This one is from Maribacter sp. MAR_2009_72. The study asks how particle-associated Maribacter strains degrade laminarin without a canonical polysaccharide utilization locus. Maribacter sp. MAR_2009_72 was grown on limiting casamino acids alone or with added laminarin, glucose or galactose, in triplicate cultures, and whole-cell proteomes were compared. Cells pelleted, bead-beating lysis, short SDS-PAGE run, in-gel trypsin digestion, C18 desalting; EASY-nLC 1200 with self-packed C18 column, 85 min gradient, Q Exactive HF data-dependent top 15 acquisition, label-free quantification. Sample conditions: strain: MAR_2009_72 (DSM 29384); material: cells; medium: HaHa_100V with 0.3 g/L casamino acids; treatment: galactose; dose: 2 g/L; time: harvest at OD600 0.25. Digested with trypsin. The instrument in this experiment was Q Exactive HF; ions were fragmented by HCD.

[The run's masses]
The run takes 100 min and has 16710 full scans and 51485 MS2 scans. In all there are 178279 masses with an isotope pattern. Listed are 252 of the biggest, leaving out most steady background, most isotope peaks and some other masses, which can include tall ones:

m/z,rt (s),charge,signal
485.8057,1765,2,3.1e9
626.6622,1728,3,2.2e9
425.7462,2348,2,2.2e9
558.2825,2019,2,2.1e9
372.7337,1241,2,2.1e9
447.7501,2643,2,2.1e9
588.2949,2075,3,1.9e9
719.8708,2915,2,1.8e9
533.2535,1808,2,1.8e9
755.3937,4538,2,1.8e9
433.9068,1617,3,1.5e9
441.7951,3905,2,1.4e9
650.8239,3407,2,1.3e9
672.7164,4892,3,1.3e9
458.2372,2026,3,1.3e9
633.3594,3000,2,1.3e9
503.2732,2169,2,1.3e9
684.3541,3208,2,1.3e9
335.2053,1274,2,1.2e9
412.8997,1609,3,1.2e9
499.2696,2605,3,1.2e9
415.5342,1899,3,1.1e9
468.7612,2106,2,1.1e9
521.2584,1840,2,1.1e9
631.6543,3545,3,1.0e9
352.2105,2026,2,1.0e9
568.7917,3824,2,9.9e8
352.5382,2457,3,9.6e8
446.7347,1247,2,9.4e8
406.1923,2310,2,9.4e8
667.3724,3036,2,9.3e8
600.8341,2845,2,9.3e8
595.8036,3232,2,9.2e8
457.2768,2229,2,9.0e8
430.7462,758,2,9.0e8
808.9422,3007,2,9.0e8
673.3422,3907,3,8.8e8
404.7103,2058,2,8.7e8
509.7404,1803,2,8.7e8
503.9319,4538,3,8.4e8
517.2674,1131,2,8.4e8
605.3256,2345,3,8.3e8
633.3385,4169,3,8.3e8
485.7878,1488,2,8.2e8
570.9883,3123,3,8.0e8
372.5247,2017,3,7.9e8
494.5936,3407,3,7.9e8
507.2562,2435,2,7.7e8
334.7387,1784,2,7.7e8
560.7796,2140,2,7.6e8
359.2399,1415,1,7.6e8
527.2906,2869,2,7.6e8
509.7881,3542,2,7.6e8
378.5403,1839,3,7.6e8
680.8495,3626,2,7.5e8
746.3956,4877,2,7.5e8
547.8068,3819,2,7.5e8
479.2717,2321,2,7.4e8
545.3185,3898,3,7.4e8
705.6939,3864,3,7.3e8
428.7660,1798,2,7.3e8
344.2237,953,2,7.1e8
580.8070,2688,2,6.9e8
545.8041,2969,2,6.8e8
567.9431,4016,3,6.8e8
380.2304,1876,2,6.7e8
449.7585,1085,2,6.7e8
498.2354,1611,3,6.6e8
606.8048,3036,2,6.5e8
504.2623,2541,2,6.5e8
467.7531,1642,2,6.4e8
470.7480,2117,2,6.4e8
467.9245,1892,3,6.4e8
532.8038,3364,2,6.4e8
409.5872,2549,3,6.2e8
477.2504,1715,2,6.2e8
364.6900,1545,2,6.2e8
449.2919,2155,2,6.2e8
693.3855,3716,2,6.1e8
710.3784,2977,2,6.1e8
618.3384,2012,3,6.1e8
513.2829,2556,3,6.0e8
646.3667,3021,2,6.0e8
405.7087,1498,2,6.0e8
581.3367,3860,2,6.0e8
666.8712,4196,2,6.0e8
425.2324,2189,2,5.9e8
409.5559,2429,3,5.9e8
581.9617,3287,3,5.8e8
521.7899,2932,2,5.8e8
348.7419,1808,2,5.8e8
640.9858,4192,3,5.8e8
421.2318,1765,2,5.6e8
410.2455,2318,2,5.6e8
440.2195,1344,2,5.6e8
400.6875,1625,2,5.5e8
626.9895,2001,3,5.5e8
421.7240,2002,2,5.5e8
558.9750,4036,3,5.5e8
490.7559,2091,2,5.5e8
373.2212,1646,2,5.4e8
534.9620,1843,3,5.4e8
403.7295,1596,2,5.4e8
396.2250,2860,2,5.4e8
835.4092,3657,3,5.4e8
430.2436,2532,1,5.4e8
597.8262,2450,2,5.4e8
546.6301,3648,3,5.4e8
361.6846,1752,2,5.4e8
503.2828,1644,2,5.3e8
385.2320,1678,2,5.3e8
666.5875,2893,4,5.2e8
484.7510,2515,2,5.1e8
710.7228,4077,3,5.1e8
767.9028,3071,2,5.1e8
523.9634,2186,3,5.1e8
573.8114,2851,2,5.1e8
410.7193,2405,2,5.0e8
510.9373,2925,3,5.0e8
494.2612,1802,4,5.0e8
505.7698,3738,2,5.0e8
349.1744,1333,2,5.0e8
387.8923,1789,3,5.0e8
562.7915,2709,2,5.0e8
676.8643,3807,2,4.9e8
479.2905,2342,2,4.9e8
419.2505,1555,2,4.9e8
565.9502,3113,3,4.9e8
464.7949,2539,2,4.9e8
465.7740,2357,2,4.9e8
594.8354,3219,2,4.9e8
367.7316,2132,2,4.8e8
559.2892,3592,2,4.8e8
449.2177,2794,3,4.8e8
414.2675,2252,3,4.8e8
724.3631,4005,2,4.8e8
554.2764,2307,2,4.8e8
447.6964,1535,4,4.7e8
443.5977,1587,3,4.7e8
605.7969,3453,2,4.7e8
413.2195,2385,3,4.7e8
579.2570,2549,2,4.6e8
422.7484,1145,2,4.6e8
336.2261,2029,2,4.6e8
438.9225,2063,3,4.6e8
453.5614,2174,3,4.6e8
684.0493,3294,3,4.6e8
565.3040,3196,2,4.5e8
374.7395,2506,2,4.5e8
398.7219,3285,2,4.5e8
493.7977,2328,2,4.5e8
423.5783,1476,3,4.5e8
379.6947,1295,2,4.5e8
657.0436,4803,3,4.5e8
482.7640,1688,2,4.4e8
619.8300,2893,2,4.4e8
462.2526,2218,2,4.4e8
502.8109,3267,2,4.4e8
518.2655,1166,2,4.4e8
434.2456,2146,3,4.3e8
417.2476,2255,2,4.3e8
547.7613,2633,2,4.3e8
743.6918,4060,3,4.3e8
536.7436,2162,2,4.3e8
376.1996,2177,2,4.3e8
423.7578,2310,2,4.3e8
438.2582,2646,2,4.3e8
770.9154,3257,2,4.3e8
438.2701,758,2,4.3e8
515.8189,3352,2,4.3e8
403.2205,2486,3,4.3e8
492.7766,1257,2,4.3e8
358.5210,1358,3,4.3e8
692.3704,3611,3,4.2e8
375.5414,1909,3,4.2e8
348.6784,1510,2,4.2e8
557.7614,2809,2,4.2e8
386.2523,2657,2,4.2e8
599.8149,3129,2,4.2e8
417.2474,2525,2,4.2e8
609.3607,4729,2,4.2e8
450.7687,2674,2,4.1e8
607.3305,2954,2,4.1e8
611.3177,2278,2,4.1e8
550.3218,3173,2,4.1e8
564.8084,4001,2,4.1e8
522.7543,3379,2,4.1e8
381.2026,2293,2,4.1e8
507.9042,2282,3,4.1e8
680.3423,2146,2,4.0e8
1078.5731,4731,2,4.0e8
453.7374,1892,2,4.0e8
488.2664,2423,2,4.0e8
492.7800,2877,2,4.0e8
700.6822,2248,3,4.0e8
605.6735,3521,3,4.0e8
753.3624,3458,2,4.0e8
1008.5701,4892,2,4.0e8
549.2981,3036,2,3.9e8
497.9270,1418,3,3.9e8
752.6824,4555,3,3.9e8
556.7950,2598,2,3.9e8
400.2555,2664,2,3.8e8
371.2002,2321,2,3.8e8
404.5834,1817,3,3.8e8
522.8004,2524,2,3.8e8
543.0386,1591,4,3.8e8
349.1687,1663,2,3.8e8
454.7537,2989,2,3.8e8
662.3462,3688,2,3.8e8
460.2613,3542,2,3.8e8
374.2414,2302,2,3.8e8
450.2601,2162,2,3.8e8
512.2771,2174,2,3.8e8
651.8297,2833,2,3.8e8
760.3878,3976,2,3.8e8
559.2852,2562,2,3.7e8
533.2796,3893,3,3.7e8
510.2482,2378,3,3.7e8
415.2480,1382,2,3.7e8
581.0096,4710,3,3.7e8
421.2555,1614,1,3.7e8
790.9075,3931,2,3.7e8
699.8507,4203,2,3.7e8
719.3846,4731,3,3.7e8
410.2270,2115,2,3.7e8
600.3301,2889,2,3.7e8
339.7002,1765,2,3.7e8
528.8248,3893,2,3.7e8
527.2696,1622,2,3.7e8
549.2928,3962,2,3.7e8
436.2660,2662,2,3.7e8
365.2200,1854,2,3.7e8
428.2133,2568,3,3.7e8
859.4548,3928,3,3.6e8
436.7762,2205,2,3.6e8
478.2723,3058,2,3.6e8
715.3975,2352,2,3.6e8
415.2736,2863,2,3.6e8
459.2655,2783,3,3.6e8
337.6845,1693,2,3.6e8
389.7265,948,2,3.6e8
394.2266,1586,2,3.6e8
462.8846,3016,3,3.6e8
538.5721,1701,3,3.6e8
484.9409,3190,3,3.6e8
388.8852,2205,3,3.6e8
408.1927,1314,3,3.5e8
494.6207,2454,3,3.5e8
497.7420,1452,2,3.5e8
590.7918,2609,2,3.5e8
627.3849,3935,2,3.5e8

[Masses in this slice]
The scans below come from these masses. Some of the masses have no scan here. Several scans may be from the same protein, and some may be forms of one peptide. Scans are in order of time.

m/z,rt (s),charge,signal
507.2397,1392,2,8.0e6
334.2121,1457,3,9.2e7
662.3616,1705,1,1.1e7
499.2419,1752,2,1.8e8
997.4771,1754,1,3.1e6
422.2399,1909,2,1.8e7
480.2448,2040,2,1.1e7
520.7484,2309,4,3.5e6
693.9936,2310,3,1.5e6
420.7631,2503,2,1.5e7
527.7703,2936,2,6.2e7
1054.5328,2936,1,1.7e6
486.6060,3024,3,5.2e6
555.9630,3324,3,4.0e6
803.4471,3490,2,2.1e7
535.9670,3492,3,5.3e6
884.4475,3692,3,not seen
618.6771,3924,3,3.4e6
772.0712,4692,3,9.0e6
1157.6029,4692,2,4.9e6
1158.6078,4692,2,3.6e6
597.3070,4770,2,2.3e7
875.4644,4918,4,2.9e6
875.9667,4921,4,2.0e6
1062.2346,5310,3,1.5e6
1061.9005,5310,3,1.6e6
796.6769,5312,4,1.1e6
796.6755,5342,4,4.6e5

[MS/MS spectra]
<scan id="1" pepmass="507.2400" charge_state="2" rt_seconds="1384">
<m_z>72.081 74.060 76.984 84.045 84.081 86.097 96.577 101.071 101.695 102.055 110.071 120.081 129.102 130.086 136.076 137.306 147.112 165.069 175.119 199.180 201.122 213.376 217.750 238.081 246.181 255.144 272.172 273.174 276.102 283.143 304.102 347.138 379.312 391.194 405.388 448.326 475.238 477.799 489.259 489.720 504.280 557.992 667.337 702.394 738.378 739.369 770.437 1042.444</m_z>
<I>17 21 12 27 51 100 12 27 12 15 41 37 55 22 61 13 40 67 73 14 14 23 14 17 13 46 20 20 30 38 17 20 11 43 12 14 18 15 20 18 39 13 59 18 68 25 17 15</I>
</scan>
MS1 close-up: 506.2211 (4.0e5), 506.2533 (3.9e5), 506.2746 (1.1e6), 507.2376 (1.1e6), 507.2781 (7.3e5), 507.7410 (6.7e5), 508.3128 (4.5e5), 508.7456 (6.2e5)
Suggested sequence: M[Oxidation]QAYLSER
Match confidence: very high
Other possibilities: none close
Interpreted peaks: 84.045 [imm. E-H2O]; 86.097 [imm. L/I]; 101.071 [imm. Q]; 102.055 [imm. E]; 136.076 [imm. Y]; 175.119 [y1]; 276.102 [b2]; 347.138 [b3]; 391.194 [y3]; 475.238 [precursor-CH4SO^2]; 504.280 [y4]; 667.337 [y5]; 738.378 [y6]

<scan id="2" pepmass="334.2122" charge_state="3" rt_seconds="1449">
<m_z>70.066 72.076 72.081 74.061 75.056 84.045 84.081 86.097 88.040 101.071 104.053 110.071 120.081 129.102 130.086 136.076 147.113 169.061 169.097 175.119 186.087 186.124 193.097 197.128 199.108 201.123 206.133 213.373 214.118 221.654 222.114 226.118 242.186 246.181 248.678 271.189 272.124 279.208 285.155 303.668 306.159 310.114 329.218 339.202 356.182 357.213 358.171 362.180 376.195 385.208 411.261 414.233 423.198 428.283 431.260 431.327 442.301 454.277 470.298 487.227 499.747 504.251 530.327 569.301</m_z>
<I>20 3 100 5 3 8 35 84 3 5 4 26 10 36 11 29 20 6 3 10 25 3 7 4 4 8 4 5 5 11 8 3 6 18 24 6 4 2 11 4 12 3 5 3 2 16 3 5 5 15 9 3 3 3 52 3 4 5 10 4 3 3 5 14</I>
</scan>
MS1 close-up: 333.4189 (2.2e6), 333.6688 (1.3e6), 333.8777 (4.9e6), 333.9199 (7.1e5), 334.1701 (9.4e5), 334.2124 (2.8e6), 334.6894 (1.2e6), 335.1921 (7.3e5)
Suggested sequence: LKDIVGQVK isolated at M+1
Match confidence: high
Other possibilities: none close
Interpreted peaks: 72.081 [imm. V]; 74.061 [y1^2]; 84.045 [imm. Q-NH3]; 84.081 [imm. K-NH3]; 86.097 [imm. L/I]; 88.040 [imm. D]; 101.071 [imm. Q]; 129.102 [y1-H2O]; 130.086 [y1-NH3]; 147.113 [y1]; 186.087 [int. GQ]; 242.186 [b2]; 246.181 [y2]; 285.155 [int. VGQ]; 329.218 [a3]; 339.202 [b3-H2O]; 357.213 [b3]; 385.208 [int. DIVG]; 414.233 [y4-NH3]; 431.260 [y4]; 442.301 [a4]; 470.298 [b4]; 530.327 [y5]

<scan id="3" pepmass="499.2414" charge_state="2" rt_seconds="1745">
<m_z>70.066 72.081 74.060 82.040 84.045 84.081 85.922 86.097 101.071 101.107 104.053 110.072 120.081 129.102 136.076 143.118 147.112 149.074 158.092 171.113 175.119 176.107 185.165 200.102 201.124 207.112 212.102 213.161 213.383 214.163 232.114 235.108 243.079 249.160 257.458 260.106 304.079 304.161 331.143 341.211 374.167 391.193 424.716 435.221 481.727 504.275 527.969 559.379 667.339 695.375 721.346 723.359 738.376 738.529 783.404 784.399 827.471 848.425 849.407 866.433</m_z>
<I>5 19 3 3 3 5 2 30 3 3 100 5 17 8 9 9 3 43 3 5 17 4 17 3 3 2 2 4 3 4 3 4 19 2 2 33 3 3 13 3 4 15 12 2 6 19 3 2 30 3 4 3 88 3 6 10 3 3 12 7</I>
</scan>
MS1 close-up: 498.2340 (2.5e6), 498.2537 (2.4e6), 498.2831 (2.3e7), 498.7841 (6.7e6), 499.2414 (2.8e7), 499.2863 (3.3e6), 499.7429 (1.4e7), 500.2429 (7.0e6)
Against scan 1, the neutral mass is about 16.00 Da lighter. The peaks in common include scan 1's y1, y3, y4, y5 and y6. Moved by the same mass: that scan's b2 to 260.106, b3 to 331.143.
Suggested sequence: MQAYLSER
Match confidence: very high
Other possibilities: none close
Interpreted peaks: 84.045 [imm. E-H2O]; 86.097 [imm. L/I]; 101.071 [imm. Q]; 104.053 [imm. M]; 136.076 [imm. Y]; 158.092 [y1-NH3]; 175.119 [y1]; 200.102 [int. QA]; 201.124 [int. LS]; 207.112 [int. AY-CO]; 232.114 [a2]; 235.108 [int. AY]; 243.079 [b2-NH3]; 260.106 [b2]; 304.161 [y2]; 331.143 [b3]; 374.167 [y3-NH3]; 391.193 [y3]; 424.716 [y7-H2O^2]; 435.221 [int. AYLS]; 504.275 [y4]; 667.339 [y5]; 721.346 [y6-NH3]; 738.376 [y6]; 848.425 [y7-H2O]; 849.407 [y7-NH3]; 866.433 [y7]

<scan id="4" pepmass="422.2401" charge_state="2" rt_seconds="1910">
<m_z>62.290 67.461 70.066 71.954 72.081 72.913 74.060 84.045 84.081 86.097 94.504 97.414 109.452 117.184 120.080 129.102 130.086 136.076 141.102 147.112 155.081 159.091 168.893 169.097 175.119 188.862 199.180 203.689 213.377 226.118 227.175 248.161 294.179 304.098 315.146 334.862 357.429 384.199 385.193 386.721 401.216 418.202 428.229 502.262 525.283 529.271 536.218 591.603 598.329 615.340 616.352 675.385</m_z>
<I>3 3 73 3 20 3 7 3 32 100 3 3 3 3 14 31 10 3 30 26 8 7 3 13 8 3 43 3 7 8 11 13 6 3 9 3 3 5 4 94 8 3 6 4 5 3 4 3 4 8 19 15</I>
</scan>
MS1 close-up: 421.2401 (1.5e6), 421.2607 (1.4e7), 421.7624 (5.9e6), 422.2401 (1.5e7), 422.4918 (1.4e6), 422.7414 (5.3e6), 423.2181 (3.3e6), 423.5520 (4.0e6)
Suggested sequence: APGAWITK
Match confidence: low
Other possibilities: none close
Interpreted peaks: 70.066 [imm. P]; 74.060 [imm. T]; 84.081 [imm. K-NH3]; 86.097 [imm. L/I]; 129.102 [y1-H2O]; 130.086 [y1-NH3]; 141.102 [a2]; 147.112 [y1]; 155.081 [int. PG]; 159.091 [imm. W]; 169.097 [b2]; 226.118 [b3]; 248.161 [y2]; 315.146 [int. GAW]; 386.721 [y7^2]; 401.216 [int. WIT]; 428.229 [int. GAWI]; 525.283 [int. PGAWI]; 675.385 [y6]

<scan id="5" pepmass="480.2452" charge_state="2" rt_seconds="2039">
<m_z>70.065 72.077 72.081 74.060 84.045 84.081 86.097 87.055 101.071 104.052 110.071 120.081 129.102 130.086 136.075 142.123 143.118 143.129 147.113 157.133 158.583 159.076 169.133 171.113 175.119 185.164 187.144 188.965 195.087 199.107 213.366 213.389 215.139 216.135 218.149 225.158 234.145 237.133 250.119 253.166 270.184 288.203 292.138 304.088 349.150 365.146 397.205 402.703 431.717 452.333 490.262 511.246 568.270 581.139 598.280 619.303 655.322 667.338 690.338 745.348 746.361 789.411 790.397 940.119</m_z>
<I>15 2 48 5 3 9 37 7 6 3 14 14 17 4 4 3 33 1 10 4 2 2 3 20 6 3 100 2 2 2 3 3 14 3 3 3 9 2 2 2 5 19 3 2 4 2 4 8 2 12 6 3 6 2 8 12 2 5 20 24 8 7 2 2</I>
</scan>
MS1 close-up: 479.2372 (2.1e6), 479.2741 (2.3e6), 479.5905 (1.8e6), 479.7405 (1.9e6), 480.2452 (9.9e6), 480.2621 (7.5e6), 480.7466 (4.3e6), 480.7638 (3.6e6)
Suggested sequence: TIFSNYSK
Match confidence: very high
Other possibilities: none close
Interpreted peaks: 74.060 [a1]; 84.081 [imm. K-NH3]; 86.097 [imm. L/I]; 87.055 [imm. N]; 120.081 [imm. F]; 129.102 [y1-H2O]; 130.086 [y1-NH3]; 136.075 [imm. Y]; 147.113 [y1]; 187.144 [a2]; 215.139 [b2]; 216.135 [y2-H2O]; 234.145 [y2]; 349.150 [int. FSN]; 365.146 [int. SNY]; 397.205 [y3]; 511.246 [y4]; 598.280 [y5]; 745.348 [y6]

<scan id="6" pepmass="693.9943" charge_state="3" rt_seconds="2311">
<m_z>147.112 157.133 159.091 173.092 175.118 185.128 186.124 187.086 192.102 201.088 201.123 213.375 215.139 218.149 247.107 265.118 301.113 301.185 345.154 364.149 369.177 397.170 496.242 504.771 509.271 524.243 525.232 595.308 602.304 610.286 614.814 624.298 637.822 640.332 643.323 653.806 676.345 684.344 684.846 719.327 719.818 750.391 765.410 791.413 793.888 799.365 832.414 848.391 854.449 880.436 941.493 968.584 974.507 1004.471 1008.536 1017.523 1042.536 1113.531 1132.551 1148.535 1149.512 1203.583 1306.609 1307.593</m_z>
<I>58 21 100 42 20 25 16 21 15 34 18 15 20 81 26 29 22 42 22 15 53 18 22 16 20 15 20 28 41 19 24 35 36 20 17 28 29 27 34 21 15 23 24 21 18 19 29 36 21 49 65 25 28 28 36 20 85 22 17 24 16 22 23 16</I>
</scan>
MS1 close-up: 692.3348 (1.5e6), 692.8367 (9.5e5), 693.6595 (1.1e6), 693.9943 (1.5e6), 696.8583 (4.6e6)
Suggested sequence: QGDIQVMSAGSGVSHSEFNK isolated at M+2
Match confidence: high
Other possibilities: none close
Interpreted peaks: 147.112 [y1]; 301.113 [b3]; 364.149 [int. SEF]; 397.170 [b4-NH3]; 524.243 [b5-H2O]; 525.232 [b5-NH3]; 610.286 [y12^2]; 624.298 [y5]; 653.806 [y13^2]; 719.327 [y14^2]; 848.391 [y7]; 880.436 [y17-H2O^2]; 1004.471 [y9]; 1148.535 [y11]; 1306.609 [y13]

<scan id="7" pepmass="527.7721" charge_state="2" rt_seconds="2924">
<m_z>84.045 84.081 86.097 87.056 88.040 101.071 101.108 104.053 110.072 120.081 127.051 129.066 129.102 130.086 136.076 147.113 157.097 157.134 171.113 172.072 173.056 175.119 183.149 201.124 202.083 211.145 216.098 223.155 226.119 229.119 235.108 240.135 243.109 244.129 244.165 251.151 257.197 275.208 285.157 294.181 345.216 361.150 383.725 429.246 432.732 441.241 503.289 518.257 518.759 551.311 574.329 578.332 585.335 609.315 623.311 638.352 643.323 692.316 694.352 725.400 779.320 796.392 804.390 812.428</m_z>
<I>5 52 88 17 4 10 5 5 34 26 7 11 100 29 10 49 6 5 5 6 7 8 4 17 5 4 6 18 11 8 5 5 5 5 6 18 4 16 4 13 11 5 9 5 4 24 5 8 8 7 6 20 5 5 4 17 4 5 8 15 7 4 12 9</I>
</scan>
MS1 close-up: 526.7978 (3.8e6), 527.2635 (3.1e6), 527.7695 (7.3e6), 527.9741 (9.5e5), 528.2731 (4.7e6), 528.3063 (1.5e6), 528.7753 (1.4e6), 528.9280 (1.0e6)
Suggested sequence: AGNSFGNLFK
Match confidence: very high
Other possibilities: none close
Interpreted peaks: 84.081 [imm. K-NH3]; 86.097 [imm. L/I]; 87.056 [imm. N]; 101.071 [a2]; 101.108 [imm. K]; 120.081 [imm. F]; 129.066 [b2]; 129.102 [y1-H2O]; 130.086 [y1-NH3]; 147.113 [y1]; 243.109 [b3]; 285.157 [int. GNL]; 294.181 [y2]; 518.759 [precursor-H2O^2]; 578.332 [y5]; 725.400 [y6]; 812.428 [y7]

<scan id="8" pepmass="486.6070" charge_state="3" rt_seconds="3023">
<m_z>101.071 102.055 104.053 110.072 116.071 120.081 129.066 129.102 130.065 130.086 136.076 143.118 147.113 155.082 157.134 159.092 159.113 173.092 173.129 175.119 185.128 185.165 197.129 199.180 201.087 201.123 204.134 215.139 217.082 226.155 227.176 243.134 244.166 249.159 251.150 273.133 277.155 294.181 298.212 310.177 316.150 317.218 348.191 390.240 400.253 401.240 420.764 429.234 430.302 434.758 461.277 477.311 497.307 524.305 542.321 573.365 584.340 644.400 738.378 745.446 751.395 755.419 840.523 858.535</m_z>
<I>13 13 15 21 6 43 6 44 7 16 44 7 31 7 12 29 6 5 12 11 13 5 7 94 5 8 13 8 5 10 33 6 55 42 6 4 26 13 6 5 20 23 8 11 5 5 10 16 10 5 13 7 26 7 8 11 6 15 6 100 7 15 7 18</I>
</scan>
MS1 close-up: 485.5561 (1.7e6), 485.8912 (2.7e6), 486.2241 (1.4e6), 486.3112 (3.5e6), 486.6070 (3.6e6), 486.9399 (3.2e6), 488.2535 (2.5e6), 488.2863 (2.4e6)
Suggested sequence: IYLALEGNSPGVPK
Match confidence: very high
Other possibilities: none close
Interpreted peaks: 102.055 [imm. E]; 129.102 [y1-H2O]; 130.086 [y1-NH3]; 136.076 [imm. Y]; 147.113 [y1]; 226.155 [y2-H2O]; 244.166 [y2]; 249.159 [y5^2]; 277.155 [b2]; 298.212 [int. LAL]; 348.191 [int. YLA]; 390.240 [b3]; 400.253 [y4]; 461.277 [b4]; 497.307 [y5]; 584.340 [y6]; 738.378 [y8-NH3]

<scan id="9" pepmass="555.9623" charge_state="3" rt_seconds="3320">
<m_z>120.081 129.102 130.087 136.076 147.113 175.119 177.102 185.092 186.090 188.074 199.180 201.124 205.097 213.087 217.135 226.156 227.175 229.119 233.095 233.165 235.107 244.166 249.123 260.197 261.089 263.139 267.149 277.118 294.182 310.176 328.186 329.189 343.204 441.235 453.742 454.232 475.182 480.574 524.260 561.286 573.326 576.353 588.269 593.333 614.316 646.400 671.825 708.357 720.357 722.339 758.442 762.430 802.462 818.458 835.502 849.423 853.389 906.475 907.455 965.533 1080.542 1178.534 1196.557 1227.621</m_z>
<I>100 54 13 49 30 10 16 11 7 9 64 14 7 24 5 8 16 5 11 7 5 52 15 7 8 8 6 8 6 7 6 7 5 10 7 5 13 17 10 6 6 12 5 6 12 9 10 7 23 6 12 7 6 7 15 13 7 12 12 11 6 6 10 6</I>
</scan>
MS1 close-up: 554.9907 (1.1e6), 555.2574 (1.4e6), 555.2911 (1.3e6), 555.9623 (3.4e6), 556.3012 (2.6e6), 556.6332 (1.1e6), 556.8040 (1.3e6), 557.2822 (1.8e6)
Suggested sequence: ILPDFDYTKDTLPK
Match confidence: very high
Other possibilities: none close
Interpreted peaks: 120.081 [imm. F]; 129.102 [y1-H2O]; 130.087 [y1-NH3]; 136.076 [imm. Y]; 147.113 [y1]; 185.092 [int. PD-CO]; 199.180 [a2]; 213.087 [int. PD]; 226.156 [y2-H2O]; 227.175 [b2]; 244.166 [y2]; 475.182 [int. PDFD]; 480.574 [y12^3]; 573.326 [y5]; 614.316 [y10^2]; 671.825 [y11^2]; 720.357 [y12^2]; 802.462 [y7]; 965.533 [y8]; 1080.542 [y9]; 1227.621 [y10]

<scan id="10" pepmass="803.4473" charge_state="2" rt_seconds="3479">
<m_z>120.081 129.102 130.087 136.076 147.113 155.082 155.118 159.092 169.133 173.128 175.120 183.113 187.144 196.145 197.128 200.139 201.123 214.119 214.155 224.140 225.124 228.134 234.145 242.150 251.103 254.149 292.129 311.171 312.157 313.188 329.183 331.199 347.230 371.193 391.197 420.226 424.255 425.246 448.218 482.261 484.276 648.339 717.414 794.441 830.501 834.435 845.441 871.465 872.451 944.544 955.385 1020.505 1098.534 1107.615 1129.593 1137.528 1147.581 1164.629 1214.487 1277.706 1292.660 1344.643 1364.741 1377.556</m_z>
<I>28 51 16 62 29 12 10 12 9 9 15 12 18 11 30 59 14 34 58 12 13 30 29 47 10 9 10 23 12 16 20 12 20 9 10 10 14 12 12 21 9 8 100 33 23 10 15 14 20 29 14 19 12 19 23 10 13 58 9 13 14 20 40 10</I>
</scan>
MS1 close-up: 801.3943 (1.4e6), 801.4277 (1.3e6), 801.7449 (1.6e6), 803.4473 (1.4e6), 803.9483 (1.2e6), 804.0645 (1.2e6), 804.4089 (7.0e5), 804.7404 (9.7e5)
Suggested sequence: QLSLGYNLPSSVISK
Match confidence: very high
Other possibilities: none close
Interpreted peaks: 129.102 [y1-H2O]; 130.087 [y1-NH3]; 136.076 [imm. Y]; 147.113 [y1]; 173.128 [int. LS-CO]; 183.113 [int. LS-H2O]; 200.139 [int. NL-CO]; 201.123 [int. LS]; 214.155 [a2]; 224.140 [b2-H2O]; 225.124 [b2-NH3]; 228.134 [int. NL]; 234.145 [y2]; 242.150 [b2]; 311.171 [b3-H2O]; 312.157 [b3-NH3]; 329.183 [b3]; 347.230 [y3]; 371.193 [int. PSSV]; 391.197 [int. YNL]; 424.255 [b4-H2O]; 425.246 [b4-NH3]; 448.218 [int. LGYN]; 482.261 [b5-NH3]; 484.276 [int. PSSVI]; 717.414 [y7]; 794.441 [precursor-H2O^2]; 830.501 [y8]; 871.465 [b8-H2O]; 872.451 [b8-NH3]; 944.544 [y9]; 1107.615 [y10]; 1164.629 [y11]; 1277.706 [y12]; 1364.741 [y13]

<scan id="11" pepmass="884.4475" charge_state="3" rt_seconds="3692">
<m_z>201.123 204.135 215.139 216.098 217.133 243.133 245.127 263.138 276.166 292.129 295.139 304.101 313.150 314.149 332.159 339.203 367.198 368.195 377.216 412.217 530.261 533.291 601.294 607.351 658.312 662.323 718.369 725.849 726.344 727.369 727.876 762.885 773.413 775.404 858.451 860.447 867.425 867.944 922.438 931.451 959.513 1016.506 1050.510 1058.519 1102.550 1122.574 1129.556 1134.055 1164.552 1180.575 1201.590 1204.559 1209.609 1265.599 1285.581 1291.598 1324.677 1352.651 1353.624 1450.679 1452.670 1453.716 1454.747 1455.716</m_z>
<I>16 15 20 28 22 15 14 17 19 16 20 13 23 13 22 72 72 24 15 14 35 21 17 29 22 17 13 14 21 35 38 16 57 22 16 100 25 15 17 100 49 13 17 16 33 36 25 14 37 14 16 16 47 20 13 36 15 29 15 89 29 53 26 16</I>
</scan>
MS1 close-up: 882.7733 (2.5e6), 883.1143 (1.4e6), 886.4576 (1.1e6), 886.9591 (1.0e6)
Suggested sequence: no confident match

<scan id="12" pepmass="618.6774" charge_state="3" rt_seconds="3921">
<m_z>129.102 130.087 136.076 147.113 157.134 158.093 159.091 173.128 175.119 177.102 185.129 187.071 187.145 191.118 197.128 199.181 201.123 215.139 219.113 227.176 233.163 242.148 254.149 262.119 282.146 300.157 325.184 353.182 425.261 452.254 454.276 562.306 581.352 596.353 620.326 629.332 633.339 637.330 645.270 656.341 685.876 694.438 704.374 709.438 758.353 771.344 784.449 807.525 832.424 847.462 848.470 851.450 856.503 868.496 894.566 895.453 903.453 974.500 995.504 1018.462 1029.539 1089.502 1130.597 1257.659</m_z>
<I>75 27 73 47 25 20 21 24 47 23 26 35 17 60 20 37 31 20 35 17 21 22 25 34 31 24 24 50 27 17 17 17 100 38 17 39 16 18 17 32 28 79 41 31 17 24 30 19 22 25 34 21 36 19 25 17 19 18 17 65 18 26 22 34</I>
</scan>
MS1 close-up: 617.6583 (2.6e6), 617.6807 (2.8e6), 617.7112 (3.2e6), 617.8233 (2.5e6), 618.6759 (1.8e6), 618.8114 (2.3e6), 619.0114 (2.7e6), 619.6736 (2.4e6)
Suggested sequence: EGLALIN[Deamidated]GTQFIAAHAVK
Match confidence: high
Other possibilities: none close
Interpreted peaks: 129.102 [y1-H2O]; 130.087 [y1-NH3]; 147.113 [y1]; 187.071 [b2]; 242.148 [int. GLA]; 282.146 [b3-H2O]; 300.157 [b3]; 353.182 [b4-H2O]; 454.276 [y4]; 596.353 [y6]; 620.326 [y12-H2O^2]; 629.332 [y12^2]; 685.876 [y13^2]; 709.438 [y7]; 856.503 [y8]; 1257.659 [y12]

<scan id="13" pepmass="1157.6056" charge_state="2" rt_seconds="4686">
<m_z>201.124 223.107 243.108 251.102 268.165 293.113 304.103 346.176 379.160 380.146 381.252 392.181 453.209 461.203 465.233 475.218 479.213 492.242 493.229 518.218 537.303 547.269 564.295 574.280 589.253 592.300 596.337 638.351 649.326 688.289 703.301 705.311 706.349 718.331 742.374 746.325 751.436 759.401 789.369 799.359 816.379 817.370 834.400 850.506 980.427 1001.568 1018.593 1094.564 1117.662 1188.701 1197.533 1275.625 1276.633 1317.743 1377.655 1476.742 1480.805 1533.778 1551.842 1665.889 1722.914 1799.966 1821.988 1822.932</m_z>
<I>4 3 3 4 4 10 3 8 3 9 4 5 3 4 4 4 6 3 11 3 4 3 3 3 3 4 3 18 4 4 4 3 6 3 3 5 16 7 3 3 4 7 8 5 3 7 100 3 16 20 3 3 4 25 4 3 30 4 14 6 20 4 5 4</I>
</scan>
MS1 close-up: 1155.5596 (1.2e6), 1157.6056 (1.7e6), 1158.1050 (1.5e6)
Suggested sequence: LSYEVGNAYEAVPAVITNYLK
Match confidence: very high
Other possibilities: none close
Interpreted peaks: 201.124 [b2]; 223.107 [int. SY-CO]; 243.108 [int. GNA]; 251.102 [int. SY]; 268.165 [int. AVP]; 293.113 [int. YE]; 346.176 [b3-H2O]; 379.160 [int. TNY]; 380.146 [int. SYE]; 381.252 [int. PAVI]; 392.181 [int. YEV]; 465.233 [a4]; 475.218 [b4-H2O]; 479.213 [int. SYEV]; 492.242 [int. ITNY]; 493.229 [b4]; 537.303 [y4]; 592.300 [b5]; 596.337 [int. PAVITN]; 638.351 [y5]; 649.326 [b6]; 751.436 [y6]; 817.370 [b8-NH3]; 834.400 [b8]; 850.506 [y7]; 1001.568 [y9-NH3]; 1018.593 [y9]; 1117.662 [y10]; 1188.701 [y11]; 1197.533 [b11]; 1317.743 [y12]; 1480.805 [y13]; 1551.842 [y14]; 1665.889 [y15]; 1722.914 [y16]; 1821.988 [y17]

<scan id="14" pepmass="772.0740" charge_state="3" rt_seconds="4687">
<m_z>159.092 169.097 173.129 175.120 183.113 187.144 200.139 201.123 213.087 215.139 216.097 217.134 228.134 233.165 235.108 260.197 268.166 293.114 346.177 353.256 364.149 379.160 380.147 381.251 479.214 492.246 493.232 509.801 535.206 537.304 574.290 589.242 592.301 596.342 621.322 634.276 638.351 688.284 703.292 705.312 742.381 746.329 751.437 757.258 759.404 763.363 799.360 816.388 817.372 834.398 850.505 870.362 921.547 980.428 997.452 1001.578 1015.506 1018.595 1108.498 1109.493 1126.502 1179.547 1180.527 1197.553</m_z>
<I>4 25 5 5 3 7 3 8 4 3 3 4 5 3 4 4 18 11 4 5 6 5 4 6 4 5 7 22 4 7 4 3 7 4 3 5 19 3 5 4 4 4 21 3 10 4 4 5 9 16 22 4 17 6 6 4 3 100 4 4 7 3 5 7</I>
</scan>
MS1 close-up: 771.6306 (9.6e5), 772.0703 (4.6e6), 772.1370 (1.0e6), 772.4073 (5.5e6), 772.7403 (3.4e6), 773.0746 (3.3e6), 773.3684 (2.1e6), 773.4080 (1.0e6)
Same neutral mass as scan 13, in a different charge state and at about the same time. Shared peaks include that scan's b5, b8, b11, y4, y5, y6, y7 and y9.
Suggested sequence: LSYEVGNAYEAVPAVITNYLK
Match confidence: very high
Other possibilities: none close
Interpreted peaks: 169.097 [int. PA]; 173.129 [a2]; 183.113 [b2-H2O]; 187.144 [int. IT-CO]; 201.123 [b2]; 215.139 [int. IT]; 216.097 [int. TN]; 235.108 [int. AY]; 260.197 [y2]; 268.166 [int. AVP]; 293.114 [int. YE]; 346.177 [b3-H2O]; 364.149 [int. AYE]; 379.160 [int. TNY]; 380.147 [int. SYE]; 381.251 [int. PAVI]; 479.214 [int. SYEV]; 492.246 [int. ITNY]; 493.232 [b4]; 509.801 [y9^2]; 537.304 [y4]; 574.290 [b5-H2O]; 592.301 [b5]; 596.342 [int. PAVITN]; 621.322 [y5-NH3]; 638.351 [y5]; 746.329 [b7-NH3]; 751.437 [y6]; 763.363 [b7]; 816.388 [b8-H2O]; 817.372 [b8-NH3]; 834.398 [b8]; 850.505 [y7]; 921.547 [y8]; 980.428 [b9-NH3]; 997.452 [b9]; 1001.578 [y9-NH3]; 1018.595 [y9]; 1108.498 [b10-H2O]; 1109.493 [b10-NH3]; 1126.502 [b10]; 1180.527 [b11-NH3]; 1197.553 [b11]

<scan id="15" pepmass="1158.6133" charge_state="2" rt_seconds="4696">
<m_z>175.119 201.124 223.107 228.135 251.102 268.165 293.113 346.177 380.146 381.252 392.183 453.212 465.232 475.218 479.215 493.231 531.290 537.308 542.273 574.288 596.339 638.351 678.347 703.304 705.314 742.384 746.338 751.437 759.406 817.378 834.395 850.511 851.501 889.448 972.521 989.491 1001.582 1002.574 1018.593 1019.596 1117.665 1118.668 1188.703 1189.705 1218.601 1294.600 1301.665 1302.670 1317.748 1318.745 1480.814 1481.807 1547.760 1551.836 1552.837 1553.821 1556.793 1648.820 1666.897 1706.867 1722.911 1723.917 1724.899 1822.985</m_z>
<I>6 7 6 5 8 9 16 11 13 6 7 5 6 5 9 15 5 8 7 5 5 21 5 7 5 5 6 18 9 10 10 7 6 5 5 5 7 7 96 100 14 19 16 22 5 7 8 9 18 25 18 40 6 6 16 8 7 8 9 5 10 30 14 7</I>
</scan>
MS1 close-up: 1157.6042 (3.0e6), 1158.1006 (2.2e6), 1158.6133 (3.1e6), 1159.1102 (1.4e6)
Suggested sequence: LSYEVGNAYEAVPAVITNYLK isolated at M+2
Match confidence: very high
Other possibilities: none close
Interpreted peaks: 201.124 [b2]; 268.165 [int. AVP]; 346.177 [b3-H2O]; 380.146 [int. SYE]; 381.252 [int. PAVI]; 392.183 [int. YEV]; 465.232 [a4]; 475.218 [b4-H2O]; 479.215 [int. SYEV]; 493.231 [b4]; 537.308 [y4]; 574.288 [b5-H2O]; 596.339 [int. PAVITN]; 638.351 [y5]; 746.338 [b7-NH3]; 751.437 [y6]; 817.378 [b8-NH3]; 834.395 [b8]; 850.511 [y7]; 1001.582 [y9-NH3]; 1018.593 [y9]; 1019.596 [y9 iso1]; 1117.665 [y10]; 1118.668 [y10 iso1]; 1188.703 [y11]; 1189.705 [y11 iso1]; 1317.748 [y12]; 1318.745 [y12 iso1]; 1480.814 [y13]; 1481.807 [y13 iso1]; 1551.836 [y14]; 1552.837 [y14 iso1]; 1722.911 [y16]; 1723.917 [y16 iso1]

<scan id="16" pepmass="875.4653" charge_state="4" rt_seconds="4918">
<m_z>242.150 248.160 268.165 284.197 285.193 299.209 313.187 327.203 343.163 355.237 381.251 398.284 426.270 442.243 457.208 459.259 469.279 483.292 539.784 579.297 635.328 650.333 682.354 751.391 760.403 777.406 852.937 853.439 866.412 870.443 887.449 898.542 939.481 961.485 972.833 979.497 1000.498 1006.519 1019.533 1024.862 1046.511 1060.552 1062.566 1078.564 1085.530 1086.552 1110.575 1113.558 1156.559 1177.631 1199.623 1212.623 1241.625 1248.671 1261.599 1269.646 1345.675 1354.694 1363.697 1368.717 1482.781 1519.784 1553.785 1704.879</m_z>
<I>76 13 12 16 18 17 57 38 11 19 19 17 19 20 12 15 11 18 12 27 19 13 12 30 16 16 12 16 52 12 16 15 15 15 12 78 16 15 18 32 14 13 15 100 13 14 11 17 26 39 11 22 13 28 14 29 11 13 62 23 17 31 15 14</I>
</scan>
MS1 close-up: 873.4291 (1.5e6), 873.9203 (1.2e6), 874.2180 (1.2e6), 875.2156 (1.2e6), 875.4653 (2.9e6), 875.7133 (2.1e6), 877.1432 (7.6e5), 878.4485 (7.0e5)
Suggested sequence: VAAALGVTADAVDRAEALVNAGVDAVVIDTAHGHTK isolated at M+1
Match confidence: very high
Other possibilities: none close
Interpreted peaks: 242.150 [b3]; 248.160 [y2]; 284.197 [int. ALV]; 285.193 [a4]; 313.187 [b4]; 327.203 [int. LVN]; 343.163 [int. AGVD]; 426.270 [b5]; 442.243 [y4]; 483.292 [b6]; 539.784 [y10^2]; 579.297 [y5]; 650.333 [y6]; 682.354 [y13^2]; 751.391 [y7]; 760.403 [y15^2]; 852.937 [y17^2]; 853.439 [y25^3]; 866.412 [y8]; 961.485 [y9-H2O]; 972.833 [y29^3]; 979.497 [y9]; 1019.533 [b32^3]; 1024.862 [y31^3]; 1060.552 [y10-H2O]; 1062.566 [y32^3]; 1078.564 [y10]; 1177.631 [y11]; 1248.671 [y12]; 1345.675 [y13-H2O]; 1363.697 [y13]; 1519.784 [y15]; 1704.879 [y17]

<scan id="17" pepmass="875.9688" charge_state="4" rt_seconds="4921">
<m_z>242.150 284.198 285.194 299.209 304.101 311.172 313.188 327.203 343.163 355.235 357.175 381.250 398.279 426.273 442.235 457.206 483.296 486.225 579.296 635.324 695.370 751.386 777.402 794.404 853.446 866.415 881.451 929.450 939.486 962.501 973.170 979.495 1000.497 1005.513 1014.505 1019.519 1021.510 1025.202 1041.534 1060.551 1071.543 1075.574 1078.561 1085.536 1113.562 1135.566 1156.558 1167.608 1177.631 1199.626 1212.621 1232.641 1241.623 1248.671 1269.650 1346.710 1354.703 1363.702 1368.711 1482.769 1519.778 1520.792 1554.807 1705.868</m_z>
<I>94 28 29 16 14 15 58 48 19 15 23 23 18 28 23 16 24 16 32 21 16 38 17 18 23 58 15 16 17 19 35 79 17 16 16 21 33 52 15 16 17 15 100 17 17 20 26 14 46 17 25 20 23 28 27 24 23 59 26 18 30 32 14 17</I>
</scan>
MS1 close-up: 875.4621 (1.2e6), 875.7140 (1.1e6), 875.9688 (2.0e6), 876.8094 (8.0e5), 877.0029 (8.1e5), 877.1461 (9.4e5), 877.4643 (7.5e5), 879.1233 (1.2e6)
Suggested sequence: VAAALGVTADAVDRAEALVNAGVDAVVIDTAHGHTK isolated at M+3
Match confidence: high
Other possibilities: none close
Interpreted peaks: 242.150 [b3]; 284.198 [int. ALV]; 285.194 [a4]; 313.188 [b4]; 327.203 [int. LVN]; 343.163 [int. AGVD]; 357.175 [int. ADAV]; 398.279 [a5]; 426.273 [b5]; 442.235 [y4]; 483.296 [b6]; 579.296 [y5]; 751.386 [y7]; 853.446 [y25^3]; 866.415 [y8]; 979.495 [y9]; 1019.519 [b32^3]; 1060.551 [y10-H2O]; 1078.561 [y10]; 1177.631 [y11]; 1248.671 [y12]; 1363.702 [y13]; 1519.778 [y15]; 1520.792 [y15 iso1]

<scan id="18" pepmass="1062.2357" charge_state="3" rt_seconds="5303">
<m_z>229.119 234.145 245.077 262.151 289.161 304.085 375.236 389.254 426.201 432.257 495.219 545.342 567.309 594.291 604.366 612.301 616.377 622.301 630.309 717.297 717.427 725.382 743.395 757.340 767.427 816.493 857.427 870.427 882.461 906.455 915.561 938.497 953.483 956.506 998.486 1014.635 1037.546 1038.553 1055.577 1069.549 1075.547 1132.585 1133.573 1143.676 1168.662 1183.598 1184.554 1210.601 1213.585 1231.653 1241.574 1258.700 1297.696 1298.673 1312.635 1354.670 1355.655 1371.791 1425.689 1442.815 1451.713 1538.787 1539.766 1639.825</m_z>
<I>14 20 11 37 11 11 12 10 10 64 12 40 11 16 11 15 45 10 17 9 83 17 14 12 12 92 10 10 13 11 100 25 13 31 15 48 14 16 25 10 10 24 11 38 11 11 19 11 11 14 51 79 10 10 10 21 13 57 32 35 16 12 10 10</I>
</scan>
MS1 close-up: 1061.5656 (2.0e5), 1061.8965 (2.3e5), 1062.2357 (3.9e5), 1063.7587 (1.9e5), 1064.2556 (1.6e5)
Suggested sequence: EVGSASVINVVLEEDAQALDEVVVTALGISR isolated at M+2
Match confidence: very high
Other possibilities: none close
Interpreted peaks: 229.119 [b2]; 245.077 [int. ED]; 262.151 [y2]; 375.236 [y3]; 426.201 [b5-H2O]; 432.257 [y4]; 545.342 [y5]; 612.301 [b7-H2O]; 616.377 [y6]; 630.309 [b7]; 717.427 [y7]; 725.382 [b8-H2O]; 743.395 [b8]; 816.493 [y8]; 857.427 [b9]; 915.561 [y9]; 938.497 [b10-H2O]; 956.506 [b10]; 1014.635 [y10]; 1038.553 [b11-NH3]; 1055.577 [b11]; 1143.676 [y11]; 1168.662 [b12]; 1258.700 [y12]; 1297.696 [b13]; 1371.791 [y13]; 1442.815 [y14]

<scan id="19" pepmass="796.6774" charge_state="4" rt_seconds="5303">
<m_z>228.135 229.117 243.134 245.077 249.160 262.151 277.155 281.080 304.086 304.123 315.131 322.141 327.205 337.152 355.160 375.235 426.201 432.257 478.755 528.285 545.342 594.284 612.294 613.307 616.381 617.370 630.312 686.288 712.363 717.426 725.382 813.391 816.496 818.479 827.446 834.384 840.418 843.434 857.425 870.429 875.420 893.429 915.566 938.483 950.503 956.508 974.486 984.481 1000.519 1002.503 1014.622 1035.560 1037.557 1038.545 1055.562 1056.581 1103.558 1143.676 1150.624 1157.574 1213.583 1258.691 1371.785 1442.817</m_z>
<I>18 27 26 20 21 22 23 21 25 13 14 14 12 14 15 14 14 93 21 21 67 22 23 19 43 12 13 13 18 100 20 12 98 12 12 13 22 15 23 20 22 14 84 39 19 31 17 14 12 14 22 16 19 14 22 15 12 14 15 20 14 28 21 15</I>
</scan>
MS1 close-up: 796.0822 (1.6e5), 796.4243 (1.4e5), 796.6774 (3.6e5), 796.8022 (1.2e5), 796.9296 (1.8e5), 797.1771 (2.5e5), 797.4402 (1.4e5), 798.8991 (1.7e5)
Suggested sequence: EVGSASVINVVLEEDAQALDEVVVTALGISR isolated at M+1
Match confidence: very high
Other possibilities: none close
Interpreted peaks: 228.135 [int. IN]; 229.117 [b2]; 243.134 [int. LE]; 245.077 [int. ED]; 262.151 [y2]; 315.131 [int. DAQ]; 327.205 [int. VIN]; 355.160 [b4-H2O]; 375.235 [y3]; 426.201 [b5-H2O]; 432.257 [y4]; 545.342 [y5]; 612.294 [b7-H2O]; 616.381 [y6]; 630.312 [b7]; 717.426 [y7]; 725.382 [b8-H2O]; 816.496 [y8]; 840.418 [b9-NH3]; 857.425 [b9]; 915.566 [y9]; 938.483 [b10-H2O]; 956.508 [b10]; 1014.622 [y10]; 1037.557 [b11-H2O]; 1038.545 [b11-NH3]; 1055.562 [b11]; 1143.676 [y11]; 1258.691 [y12]; 1371.785 [y13]; 1442.817 [y14]

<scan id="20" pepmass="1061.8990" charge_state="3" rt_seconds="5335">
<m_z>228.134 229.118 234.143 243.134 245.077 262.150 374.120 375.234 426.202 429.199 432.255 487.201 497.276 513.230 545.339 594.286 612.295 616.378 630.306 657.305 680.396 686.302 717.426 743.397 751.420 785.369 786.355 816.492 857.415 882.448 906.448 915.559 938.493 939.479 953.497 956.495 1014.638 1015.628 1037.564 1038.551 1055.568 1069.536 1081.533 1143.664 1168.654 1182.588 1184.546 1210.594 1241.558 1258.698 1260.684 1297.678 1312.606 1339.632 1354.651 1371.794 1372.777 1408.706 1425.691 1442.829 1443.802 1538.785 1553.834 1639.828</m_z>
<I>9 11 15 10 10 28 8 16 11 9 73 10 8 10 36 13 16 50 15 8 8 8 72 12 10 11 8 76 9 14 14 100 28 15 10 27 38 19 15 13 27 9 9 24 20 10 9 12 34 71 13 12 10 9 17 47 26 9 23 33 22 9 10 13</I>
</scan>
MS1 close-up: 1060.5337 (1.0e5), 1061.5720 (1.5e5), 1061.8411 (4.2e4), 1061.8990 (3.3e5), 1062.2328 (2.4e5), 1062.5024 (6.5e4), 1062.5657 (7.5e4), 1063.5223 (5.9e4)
Suggested sequence: EVGSASVINVVLEEDAQALDEVVVTALGISR isolated at M+1
Match confidence: very high
Other possibilities: none close
Interpreted peaks: 228.134 [int. IN]; 229.118 [b2]; 243.134 [int. LE]; 245.077 [int. ED]; 262.150 [y2]; 374.120 [int. EED]; 375.234 [y3]; 426.202 [b5-H2O]; 429.199 [int. ALDE]; 432.255 [y4]; 487.201 [int. LEED]; 513.230 [b6-H2O]; 545.339 [y5]; 612.295 [b7-H2O]; 616.378 [y6]; 630.306 [b7]; 717.426 [y7]; 743.397 [b8]; 816.492 [y8]; 915.559 [y9]; 938.493 [b10-H2O]; 939.479 [b10-NH3]; 956.495 [b10]; 1014.638 [y10]; 1037.564 [b11-H2O]; 1038.551 [b11-NH3]; 1055.568 [b11]; 1143.664 [y11]; 1168.654 [b12]; 1258.698 [y12]; 1297.678 [b13]; 1371.794 [y13]; 1408.706 [b14-H2O]; 1442.829 [y14]; 1553.834 [y15-NH3]

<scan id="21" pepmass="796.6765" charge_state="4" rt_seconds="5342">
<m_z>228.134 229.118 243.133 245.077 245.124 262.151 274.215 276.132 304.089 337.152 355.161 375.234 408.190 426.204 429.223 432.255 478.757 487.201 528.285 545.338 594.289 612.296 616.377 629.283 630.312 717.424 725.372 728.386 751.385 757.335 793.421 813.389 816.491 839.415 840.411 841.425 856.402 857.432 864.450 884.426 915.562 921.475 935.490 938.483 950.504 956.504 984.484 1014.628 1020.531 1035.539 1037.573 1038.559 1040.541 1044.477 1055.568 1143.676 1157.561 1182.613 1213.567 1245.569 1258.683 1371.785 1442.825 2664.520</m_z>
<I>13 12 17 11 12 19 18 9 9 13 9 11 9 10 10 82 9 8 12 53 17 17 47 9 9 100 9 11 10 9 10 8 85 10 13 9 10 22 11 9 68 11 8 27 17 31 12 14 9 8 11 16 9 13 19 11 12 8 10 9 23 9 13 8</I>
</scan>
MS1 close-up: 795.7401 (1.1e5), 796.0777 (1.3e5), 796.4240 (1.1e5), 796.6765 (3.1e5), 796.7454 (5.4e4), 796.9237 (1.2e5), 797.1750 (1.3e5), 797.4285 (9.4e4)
Suggested sequence: EVGSASVINVVLEEDAQALDEVVVTALGISR isolated at M+1
Match confidence: very high
Other possibilities: none close
Interpreted peaks: 228.134 [int. IN]; 229.118 [b2]; 243.133 [int. LE]; 245.077 [int. ED]; 245.124 [y2-NH3]; 262.151 [y2]; 355.161 [b4-H2O]; 375.234 [y3]; 426.204 [b5-H2O]; 432.255 [y4]; 487.201 [int. LEED]; 545.338 [y5]; 612.296 [b7-H2O]; 616.377 [y6]; 630.312 [b7]; 717.424 [y7]; 725.372 [b8-H2O]; 816.491 [y8]; 839.415 [b9-H2O]; 840.411 [b9-NH3]; 857.432 [b9]; 915.562 [y9]; 938.483 [b10-H2O]; 956.504 [b10]; 1014.628 [y10]; 1037.573 [b11-H2O]; 1055.568 [b11]; 1143.676 [y11]; 1258.683 [y12]; 1371.785 [y13]; 1442.825 [y14]

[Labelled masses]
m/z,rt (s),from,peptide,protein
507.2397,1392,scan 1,M[Oxidation]QAYLSER,-
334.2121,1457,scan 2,LKDIVGQVK isolated at M+1,-
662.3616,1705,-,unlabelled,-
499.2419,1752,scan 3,MQAYLSER,-
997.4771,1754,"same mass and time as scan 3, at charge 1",MQAYLSER,-
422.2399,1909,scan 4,APGAWITK (uncertain),-
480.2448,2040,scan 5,TIFSNYSK,-
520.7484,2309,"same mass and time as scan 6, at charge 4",QGDIQVMSAGSGVSHSEFNK isolated at M+2,-
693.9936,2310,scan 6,QGDIQVMSAGSGVSHSEFNK isolated at M+2,-
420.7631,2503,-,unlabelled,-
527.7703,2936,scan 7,AGNSFGNLFK,-
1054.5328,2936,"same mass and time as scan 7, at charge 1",AGNSFGNLFK,-
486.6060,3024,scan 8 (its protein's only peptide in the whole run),IYLALEGNSPGVPK,Histidine ammonia-lyase (A0A1H4MIZ2) (rests on one peptide)
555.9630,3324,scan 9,ILPDFDYTKDTLPK,-
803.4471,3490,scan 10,QLSLGYNLPSSVISK,-
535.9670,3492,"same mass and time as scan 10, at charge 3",QLSLGYNLPSSVISK,-
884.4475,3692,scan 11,unlabelled,-
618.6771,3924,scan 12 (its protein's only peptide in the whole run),EGLALIN[Deamidated]GTQFIAAHAVK,Histidine ammonia-lyase (A0A1H4MIZ2) (rests on one peptide)
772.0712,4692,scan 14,LSYEVGNAYEAVPAVITNYLK,-
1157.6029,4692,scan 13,LSYEVGNAYEAVPAVITNYLK,-
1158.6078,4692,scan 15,LSYEVGNAYEAVPAVITNYLK isolated at M+2,-
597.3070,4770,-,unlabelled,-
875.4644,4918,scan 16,VAAALGVTADAVDRAEALVNAGVDAVVIDTAHGHTK isolated at M+1,-
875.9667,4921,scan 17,VAAALGVTADAVDRAEALVNAGVDAVVIDTAHGHTK isolated at M+3,-
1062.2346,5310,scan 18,EVGSASVINVVLEEDAQALDEVVVTALGISR isolated at M+2,-
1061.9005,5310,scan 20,EVGSASVINVVLEEDAQALDEVVVTALGISR isolated at M+1,-
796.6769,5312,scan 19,EVGSASVINVVLEEDAQALDEVVVTALGISR isolated at M+1,-
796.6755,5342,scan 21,EVGSASVINVVLEEDAQALDEVVVTALGISR isolated at M+1,-

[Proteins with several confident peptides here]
- Scans 8 and 12: 2 peptides of Histidine ammonia-lyase (SAMN05192540_1654, A0A1H4MIZ2, Maribacter dokdonensis). These scans cover residues 192-209 and 357-370 of its 524 residues.